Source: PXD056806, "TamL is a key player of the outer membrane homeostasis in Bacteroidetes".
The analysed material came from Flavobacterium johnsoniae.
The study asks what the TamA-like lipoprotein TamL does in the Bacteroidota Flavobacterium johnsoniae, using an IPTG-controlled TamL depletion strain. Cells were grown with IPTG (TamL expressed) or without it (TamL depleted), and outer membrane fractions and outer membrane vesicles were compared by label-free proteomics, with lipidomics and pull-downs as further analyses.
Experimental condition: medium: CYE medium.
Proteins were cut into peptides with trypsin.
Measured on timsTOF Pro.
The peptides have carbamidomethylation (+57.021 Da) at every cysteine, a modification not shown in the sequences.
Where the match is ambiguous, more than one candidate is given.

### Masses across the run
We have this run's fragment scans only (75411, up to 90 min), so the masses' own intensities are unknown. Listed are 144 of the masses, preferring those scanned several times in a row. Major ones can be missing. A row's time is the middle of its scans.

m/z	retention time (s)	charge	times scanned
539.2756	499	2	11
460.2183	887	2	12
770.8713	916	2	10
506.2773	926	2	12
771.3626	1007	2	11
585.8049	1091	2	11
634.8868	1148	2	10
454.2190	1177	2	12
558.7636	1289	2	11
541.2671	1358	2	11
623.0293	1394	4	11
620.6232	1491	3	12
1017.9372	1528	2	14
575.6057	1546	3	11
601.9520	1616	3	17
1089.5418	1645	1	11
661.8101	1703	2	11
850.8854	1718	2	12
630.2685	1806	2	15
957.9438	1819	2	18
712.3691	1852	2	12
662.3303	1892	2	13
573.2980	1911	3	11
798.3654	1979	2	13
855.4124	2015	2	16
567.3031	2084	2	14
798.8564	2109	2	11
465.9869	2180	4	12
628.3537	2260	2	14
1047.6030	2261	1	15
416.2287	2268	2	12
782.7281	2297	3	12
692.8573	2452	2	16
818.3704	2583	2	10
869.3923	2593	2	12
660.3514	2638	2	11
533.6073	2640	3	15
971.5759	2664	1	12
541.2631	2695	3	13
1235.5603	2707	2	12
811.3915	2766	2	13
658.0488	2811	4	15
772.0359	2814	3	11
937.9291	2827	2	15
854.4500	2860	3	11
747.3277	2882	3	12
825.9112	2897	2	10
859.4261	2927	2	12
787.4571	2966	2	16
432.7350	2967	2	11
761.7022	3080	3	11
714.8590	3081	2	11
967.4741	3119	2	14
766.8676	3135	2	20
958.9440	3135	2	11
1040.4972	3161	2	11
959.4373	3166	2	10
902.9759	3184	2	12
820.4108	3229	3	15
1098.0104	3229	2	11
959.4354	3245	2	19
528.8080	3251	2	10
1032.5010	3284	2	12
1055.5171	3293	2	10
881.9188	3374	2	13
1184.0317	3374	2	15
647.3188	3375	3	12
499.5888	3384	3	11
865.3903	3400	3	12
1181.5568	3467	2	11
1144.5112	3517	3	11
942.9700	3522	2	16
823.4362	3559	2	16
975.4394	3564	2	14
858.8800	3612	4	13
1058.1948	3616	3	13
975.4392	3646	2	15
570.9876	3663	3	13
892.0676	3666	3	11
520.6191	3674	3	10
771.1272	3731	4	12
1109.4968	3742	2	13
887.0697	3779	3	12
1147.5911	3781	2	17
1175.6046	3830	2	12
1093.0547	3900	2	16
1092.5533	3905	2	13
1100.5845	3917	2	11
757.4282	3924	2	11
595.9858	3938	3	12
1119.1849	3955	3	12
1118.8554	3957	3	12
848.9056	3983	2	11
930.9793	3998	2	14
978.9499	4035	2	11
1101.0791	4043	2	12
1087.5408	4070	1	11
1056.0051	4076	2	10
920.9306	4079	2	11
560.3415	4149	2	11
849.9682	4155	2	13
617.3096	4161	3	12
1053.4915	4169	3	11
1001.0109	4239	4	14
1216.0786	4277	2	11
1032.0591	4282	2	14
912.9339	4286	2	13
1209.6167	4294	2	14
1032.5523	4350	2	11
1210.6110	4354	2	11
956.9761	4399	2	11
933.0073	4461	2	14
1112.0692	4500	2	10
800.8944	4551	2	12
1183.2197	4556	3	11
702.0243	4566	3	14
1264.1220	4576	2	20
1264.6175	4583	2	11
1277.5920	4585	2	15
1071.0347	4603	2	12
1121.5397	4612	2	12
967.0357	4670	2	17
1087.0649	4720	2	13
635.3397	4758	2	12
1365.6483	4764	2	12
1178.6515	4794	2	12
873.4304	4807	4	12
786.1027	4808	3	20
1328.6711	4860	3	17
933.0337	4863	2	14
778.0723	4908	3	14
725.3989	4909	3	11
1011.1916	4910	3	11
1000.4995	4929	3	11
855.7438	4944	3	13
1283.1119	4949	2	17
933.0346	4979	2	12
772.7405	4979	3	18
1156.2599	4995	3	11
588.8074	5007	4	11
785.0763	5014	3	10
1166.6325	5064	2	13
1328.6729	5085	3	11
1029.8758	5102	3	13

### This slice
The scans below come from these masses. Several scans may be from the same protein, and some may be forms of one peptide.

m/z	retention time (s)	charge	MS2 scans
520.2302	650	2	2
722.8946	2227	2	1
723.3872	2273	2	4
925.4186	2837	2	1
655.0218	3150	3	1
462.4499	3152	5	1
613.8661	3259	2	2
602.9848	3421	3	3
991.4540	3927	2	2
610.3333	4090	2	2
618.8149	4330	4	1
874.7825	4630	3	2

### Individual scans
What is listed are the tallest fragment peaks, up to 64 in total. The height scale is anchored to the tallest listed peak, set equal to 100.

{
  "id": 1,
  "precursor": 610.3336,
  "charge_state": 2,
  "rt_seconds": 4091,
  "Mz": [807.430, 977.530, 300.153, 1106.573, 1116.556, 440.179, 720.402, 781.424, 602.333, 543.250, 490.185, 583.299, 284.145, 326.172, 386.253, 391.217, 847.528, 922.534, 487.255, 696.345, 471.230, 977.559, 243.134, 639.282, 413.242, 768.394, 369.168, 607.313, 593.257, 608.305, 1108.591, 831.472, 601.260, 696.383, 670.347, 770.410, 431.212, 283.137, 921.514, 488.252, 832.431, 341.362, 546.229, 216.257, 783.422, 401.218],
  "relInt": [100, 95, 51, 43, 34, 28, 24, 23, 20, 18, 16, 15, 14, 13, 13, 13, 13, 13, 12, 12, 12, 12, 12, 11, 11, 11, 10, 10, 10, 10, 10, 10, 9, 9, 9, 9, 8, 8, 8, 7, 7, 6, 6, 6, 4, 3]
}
Annotated peaks:
607.31 → y5
720.40 → y6
807.43 → y7
977.53 → y9
1106.57 → y10
243.13 → b2
300.15 → b3
413.24 → b4
488.25 → y4-H2O
696.38 → b7-H2O
431.21 → internal SITE
Assignment: LEGISITEMVK (confidence 0.99)
From: UspA domain protein (Fjoh_1627, A5FJF6)

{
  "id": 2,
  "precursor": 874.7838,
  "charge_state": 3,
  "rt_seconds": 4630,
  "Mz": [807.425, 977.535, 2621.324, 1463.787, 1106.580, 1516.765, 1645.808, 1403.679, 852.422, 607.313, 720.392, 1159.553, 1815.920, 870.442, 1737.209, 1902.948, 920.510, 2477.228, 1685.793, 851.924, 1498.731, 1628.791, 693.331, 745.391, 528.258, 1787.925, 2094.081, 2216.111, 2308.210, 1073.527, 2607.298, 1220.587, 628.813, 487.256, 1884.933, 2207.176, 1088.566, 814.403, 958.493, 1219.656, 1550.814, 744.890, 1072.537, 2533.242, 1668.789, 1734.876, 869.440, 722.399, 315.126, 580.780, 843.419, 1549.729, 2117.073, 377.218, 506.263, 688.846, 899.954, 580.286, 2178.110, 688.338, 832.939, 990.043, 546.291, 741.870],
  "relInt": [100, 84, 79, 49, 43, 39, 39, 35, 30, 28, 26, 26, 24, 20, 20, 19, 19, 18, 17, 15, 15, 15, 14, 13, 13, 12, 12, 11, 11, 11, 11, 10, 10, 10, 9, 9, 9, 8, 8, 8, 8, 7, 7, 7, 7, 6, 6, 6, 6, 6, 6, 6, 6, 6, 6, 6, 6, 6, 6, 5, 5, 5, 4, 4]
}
Relative to scan 1, this peptide measures about 1402.68 Da heavier. Shared peaks include scan 1's y5, y6, y7, y9 and y10. Shifted by that mass: scan 1's b2 to 1645.81 (b15 here), b4 to 1815.92 (b17 here).
Annotated peaks:
377.22 → y3
506.26 → y4
607.31 → y5
720.39 → y6
807.43 → y7
920.51 → y8
977.54 → y9
1106.58 → y10
1219.66 → y11
1463.79 → y13
1550.81 → y14
832.94 → y15^2
990.04 → y18^2
2094.08 → y19
2207.18 → y20
2308.21 → y21
315.13 → b3
958.49 → b9
1072.54 → b10
1159.55 → b11
580.29 → b11^2
628.81 → b12^2
1403.68 → b13
1516.77 → b14
1645.81 → b15
851.92 → b16^2
1815.92 → b17
1902.95 → b18
2117.07 → b20
1088.57 → y10-H2O
1734.88 → y16-NH3
2533.24 → y23-H2O
528.26 → b10-NH3^2
693.33 → b13-H2O^2
1498.73 → b14-H2O
1628.79 → b15-NH3
814.40 → b15-H2O^2
1685.79 → b16-NH3
843.42 → b16-NH3^2
899.95 → b17-NH3^2
1884.93 → b18-H2O
1787.93 → a17
487.26 → internal PFLE
852.42 → b16^2+i
Assignment: ANETLDKVSNSPFLEGISITEMVK (confidence 0.99)
From: UspA domain protein (Fjoh_1627, A5FJF6)

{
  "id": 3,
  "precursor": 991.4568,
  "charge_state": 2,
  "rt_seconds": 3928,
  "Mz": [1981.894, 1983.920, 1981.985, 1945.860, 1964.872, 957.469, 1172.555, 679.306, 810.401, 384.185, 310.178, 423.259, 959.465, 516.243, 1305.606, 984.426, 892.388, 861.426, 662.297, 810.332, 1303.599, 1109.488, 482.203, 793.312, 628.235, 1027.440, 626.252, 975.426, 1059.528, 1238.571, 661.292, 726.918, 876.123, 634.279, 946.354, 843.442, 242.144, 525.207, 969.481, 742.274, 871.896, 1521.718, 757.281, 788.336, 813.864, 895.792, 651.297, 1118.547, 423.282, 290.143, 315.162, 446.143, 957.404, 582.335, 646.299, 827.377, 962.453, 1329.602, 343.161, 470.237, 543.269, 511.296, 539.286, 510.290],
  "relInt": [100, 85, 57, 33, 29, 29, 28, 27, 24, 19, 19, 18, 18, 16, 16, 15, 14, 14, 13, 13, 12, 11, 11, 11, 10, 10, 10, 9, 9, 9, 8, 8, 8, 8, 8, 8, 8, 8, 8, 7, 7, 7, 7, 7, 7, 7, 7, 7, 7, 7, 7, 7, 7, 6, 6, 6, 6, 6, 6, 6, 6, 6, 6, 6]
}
Annotated peaks:
310.18 → y2
423.26 → y3
510.29 → y4
810.40 → y7
957.47 → y8
1172.56 → y10
1303.60 → y11
315.16 → b3
516.24 → b5
679.31 → b6
810.33 → b7
470.24 → y8-H2O^2
384.19 → b4-H2O
661.29 → b6-H2O
793.31 → b7-NH3
1981.89 → parent
Assignment: SLNSNYMNTFNDASLYK (confidence 0.99)
From: SusC/RagA family protein (BKM63_16160, A0A1J7C403)

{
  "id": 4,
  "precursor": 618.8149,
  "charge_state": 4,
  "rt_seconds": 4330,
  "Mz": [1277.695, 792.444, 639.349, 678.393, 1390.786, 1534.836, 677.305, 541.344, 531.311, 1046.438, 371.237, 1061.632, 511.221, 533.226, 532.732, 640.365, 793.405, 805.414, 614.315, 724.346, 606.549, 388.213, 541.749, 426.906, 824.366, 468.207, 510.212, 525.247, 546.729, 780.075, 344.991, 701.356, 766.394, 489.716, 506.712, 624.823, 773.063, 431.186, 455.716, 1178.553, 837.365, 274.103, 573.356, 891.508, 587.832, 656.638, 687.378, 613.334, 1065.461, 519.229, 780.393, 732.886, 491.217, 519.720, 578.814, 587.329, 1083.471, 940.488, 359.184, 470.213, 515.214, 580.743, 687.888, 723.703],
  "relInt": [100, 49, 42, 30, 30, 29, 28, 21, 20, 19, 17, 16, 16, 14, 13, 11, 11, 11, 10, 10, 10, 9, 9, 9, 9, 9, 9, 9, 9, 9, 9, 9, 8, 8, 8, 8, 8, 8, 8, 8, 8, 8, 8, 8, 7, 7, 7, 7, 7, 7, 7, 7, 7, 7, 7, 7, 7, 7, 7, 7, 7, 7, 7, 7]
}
Annotated peaks:
371.24 → y3
541.34 → y5
678.39 → y6
792.44 → y7
891.51 → y8
1061.63 → y10
531.31 → y10^2
1277.70 → y12
639.35 → y12^2
1390.79 → y13
1534.84 → y15
677.31 → b6
824.37 → b7
388.21 → y7-NH3^2
587.33 → y11-NH3^2
687.38 → y13-NH3^2
489.72 → b9-NH3^2
1065.46 → b10-NH3
532.73 → b10-H2O^2
533.23 → b10-NH3^2
614.32 → parent-H2O^4
274.10 → internal SEG
519.23 → internal FSHF
587.83 → y11-NH3^2+i
Assignment: TGFSHFFNGSISEGLVNHAVRPV (confidence 0.99)
From: UspA domain protein (Fjoh_1627, A5FJF6)

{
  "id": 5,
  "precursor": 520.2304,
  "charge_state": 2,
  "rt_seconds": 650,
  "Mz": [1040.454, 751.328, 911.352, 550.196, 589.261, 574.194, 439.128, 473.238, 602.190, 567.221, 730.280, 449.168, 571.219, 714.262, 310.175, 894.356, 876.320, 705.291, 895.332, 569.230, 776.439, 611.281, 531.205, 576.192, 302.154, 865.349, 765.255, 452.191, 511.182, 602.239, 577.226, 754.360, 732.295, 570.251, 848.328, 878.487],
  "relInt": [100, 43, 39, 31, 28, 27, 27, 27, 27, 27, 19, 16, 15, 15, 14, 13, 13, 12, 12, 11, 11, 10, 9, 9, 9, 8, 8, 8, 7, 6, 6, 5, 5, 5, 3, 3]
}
Annotated peaks:
310.18 → y2
473.24 → y3
751.33 → y5
911.35 → y6
452.19 → b3
567.22 → b4
730.28 → b5
570.25 → y4-H2O
550.20 → b4-NH3
876.32 → b6-NH3
439.13 → internal CYD
602.19 → internal CYDY
Assignment: KCYDYYK (confidence 0.99)
From: Undecaprenyl-diphosphatase (uppP, Q9RB37)

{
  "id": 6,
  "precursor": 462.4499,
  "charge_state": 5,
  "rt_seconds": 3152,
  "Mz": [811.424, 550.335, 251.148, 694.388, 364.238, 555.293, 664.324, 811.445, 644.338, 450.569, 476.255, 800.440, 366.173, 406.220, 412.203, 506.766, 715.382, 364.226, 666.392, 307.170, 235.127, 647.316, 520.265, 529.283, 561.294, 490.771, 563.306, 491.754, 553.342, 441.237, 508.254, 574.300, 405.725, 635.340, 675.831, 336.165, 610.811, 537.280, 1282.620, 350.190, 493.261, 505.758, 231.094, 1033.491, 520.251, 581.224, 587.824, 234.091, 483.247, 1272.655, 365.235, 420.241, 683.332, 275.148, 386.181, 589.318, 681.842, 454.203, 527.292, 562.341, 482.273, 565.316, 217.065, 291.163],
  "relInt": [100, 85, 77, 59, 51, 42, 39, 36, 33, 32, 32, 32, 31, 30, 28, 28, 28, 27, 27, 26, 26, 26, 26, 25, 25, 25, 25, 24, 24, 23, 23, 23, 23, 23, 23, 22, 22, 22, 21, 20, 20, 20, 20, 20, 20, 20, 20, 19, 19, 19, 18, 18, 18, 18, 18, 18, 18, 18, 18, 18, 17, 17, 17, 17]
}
Annotated peaks:
307.17 → y5^2
811.42 → y7
406.22 → y7^2
644.34 → y11^2
251.15 → b2
364.24 → b3
550.34 → b5
635.34 → y11-H2O^2
336.17 → internal PTH
574.30 → internal PNSFK
Assignment: IHLVSICTPNSFKPTHVTEK (confidence 0.90)
From: UspA domain protein (Fjoh_1627, A5FJF6)

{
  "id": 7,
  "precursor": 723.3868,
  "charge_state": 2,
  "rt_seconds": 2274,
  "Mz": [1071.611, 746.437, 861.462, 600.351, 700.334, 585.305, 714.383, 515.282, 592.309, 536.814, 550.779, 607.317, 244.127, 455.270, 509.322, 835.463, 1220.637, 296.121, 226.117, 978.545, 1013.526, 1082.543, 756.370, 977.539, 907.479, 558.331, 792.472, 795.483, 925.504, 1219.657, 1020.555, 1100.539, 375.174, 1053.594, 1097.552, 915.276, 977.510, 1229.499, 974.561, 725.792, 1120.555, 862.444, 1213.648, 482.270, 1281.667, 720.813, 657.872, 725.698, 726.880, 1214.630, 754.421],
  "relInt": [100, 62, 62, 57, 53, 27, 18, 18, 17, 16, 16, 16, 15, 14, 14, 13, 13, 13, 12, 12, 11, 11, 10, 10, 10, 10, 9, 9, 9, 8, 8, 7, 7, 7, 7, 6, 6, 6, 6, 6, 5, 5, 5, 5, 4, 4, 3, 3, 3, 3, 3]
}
Annotated peaks:
746.44 → y7
861.46 → y8
974.56 → y9
1071.61 → y10
600.35 → y11^2
657.87 → y12^2
375.17 → b3
585.31 → b5
700.33 → b6
558.33 → y5-H2O
1053.59 → y10-H2O
1281.67 → b12-H2O
714.38 → parent-H2O^2
244.13 → internal DK
Assignment: MDKPIN[+0.9840]GITQISK (confidence 0.99)
From: UspA domain protein (Fjoh_1627, A5FJF6)

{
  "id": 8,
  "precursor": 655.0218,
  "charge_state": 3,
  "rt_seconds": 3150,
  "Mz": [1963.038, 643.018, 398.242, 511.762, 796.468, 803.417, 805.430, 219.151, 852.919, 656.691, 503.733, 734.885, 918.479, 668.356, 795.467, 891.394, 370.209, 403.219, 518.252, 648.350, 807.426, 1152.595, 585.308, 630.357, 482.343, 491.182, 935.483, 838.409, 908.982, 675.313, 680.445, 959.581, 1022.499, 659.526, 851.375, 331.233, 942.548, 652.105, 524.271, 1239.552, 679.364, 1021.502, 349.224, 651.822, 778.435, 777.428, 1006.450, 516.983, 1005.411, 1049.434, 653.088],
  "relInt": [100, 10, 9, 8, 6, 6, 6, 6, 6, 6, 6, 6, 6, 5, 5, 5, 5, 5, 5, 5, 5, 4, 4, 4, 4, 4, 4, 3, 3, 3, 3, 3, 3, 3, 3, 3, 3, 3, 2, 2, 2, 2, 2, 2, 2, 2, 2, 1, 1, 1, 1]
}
Annotated peaks:
331.23 → y3
805.43 → y7
403.22 → y7^2
1021.50 → y9
482.34 → b4
680.45 → b6
795.47 → b7
398.24 → b7^2
942.55 → b8
648.35 → b11^2
908.98 → b16^2
838.41 → y15-H2O^2
778.44 → b7-NH3
1963.04 → parent
1022.50 → y9+i
Assignment: RILVPTDFSEHAEHALK (confidence 0.99)
From: UspA domain protein (Fjoh_1627, A5FJF6)

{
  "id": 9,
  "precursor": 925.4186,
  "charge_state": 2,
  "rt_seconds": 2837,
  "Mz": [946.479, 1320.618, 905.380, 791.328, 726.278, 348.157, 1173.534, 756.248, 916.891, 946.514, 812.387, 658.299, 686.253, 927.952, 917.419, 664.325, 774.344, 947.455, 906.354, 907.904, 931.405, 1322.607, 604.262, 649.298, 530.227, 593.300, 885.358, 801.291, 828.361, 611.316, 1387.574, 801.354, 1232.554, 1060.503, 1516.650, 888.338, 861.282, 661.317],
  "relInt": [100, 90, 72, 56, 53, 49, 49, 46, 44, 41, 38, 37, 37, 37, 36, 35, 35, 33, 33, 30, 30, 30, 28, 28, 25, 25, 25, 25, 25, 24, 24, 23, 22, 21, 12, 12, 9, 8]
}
Annotated peaks:
1173.53 → y11
1320.62 → y12
530.23 → b4
791.33 → b6
905.38 → b7
1387.57 → b12
888.34 → b7-NH3
916.89 → parent-NH3^2
Assignment: VDEWFNNPNAAETSQK (confidence 0.90)
From: Undecaprenyl-diphosphatase (uppP, Q9RB37)

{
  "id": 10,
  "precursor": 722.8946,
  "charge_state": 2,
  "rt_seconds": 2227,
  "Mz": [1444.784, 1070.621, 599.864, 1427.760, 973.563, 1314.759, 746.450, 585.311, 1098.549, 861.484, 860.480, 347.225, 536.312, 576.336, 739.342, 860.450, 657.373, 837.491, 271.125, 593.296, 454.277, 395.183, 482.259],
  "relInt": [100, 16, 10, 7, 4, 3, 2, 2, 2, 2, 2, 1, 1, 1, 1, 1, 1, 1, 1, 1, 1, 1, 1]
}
Relative to scan 7, the neutral mass is about 0.98 Da lighter. Recurring here: that scan's b5 and y7. Moved by the same mass, divided by the ion's charge: that scan's y8 to 860.48, y9 to 973.56, y10 to 1070.62, y11^2 to 599.86, y12^2 to 657.37.
Annotated peaks:
347.23 → y3
576.34 → y5
746.45 → y7
860.48 → y8
973.56 → y9
1070.62 → y10
599.86 → y11^2
657.37 → y12^2
585.31 → b5
1098.55 → b10
739.34 → b7-NH3
1444.78 → parent
Assignment: MDKPINGITQISK (confidence 0.99)
From: UspA domain protein (Fjoh_1627, A5FJF6)

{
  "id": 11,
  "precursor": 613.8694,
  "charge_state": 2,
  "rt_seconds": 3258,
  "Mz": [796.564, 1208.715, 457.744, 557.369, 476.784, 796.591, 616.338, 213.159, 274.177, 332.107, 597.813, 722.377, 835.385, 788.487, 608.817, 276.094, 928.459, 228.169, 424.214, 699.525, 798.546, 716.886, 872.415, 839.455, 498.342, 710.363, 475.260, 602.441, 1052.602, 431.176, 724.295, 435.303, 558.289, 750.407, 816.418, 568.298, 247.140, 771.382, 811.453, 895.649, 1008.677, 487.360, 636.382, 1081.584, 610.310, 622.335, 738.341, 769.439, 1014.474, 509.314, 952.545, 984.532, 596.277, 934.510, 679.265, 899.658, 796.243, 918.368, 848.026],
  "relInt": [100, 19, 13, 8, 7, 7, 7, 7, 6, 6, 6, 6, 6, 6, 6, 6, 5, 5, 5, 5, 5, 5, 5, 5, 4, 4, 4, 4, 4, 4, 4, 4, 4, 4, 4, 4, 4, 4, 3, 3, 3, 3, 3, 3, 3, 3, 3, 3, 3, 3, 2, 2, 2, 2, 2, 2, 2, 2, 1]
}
Annotated peaks:
487.36 → y4
699.53 → y6
796.56 → y7
895.65 → y8
332.11 → b3
431.18 → b4
839.46 → b8
952.55 → b9
722.38 → b7-H2O
934.51 → b9-H2O
811.45 → a8
Assignment: N[+0.9840]SEVPVLVIKK (confidence 0.95)
From: UspA domain protein (Fjoh_1627, A5FJF6)

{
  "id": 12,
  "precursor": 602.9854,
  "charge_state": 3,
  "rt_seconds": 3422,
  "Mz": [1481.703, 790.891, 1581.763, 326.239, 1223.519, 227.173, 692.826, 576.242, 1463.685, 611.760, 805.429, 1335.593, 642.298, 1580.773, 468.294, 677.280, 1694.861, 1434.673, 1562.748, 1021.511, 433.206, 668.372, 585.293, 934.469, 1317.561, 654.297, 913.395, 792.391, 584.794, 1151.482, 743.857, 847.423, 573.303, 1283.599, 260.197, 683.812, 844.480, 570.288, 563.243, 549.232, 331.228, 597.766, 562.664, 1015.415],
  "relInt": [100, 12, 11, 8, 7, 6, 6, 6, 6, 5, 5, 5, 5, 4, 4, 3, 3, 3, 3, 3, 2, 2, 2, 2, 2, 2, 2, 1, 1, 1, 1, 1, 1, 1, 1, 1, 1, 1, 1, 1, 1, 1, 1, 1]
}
Against scan 8, this peptide measures about 156.11 Da lighter. The peaks in common include that scan's y3, y7 and y9. Moved by the same mass, divided by the ion's charge: that scan's b4 to 326.24 (b3 here), b11^2 to 570.29 (b10^2 here).
Annotated peaks:
260.20 → y2
331.23 → y3
468.29 → y4
668.37 → y6
805.43 → y7
934.47 → y8
1021.51 → y9
584.79 → y10^2
1283.60 → y11
642.30 → y11^2
692.83 → y12^2
1481.70 → y13
1580.77 → y14
790.89 → y14^2
847.42 → y15^2
227.17 → b2
326.24 → b3
570.29 → b10^2
683.81 → y12-H2O^2
1463.69 → y13-H2O
1562.75 → y14-H2O
677.28 → internal PTDFSE
Assignment: ILVPTDFSEHAEHALK (confidence 0.99)
From: UspA domain protein (Fjoh_1627, A5FJF6)

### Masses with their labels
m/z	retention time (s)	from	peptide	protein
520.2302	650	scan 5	KCYDYYK	uppP
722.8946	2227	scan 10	MDKPINGITQISK	UspA domain protein (A5FJF6)
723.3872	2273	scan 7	MDKPIN[+0.9840]GITQISK	UspA domain protein (A5FJF6)
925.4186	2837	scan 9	VDEWFNNPNAAETSQK	uppP
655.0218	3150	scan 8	RILVPTDFSEHAEHALK	UspA domain protein (A5FJF6)
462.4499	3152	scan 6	IHLVSICTPNSFKPTHVTEK	UspA domain protein (A5FJF6)
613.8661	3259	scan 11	N[+0.9840]SEVPVLVIKK	UspA domain protein (A5FJF6)
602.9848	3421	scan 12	ILVPTDFSEHAEHALK	UspA domain protein (A5FJF6)
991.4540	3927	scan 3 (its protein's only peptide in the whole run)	SLNSNYMNTFNDASLYK	SusC/RagA family protein (A0A1J7C403) (rests on one peptide)
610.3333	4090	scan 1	LEGISITEMVK	UspA domain protein (A5FJF6)
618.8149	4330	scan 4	TGFSHFFNGSISEGLVNHAVRPV	UspA domain protein (A5FJF6)
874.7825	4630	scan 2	ANETLDKVSNSPFLEGISITEMVK	UspA domain protein (A5FJF6)

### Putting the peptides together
- Scans 1, 2, 4, 6, 7, 8, 10, 11 and 12: 8 peptides of UspA domain protein (Fjoh_1627, A5FJF6). These scans cover residues 3-19, 64-100, 132-142, 180-199 and 247-269 of its 274 residues.
- Scans 5 and 9: 2 peptides of Undecaprenyl-diphosphatase (uppP, Q9RB37). These scans cover residues 117-132 and 192-198 of its 265 residues.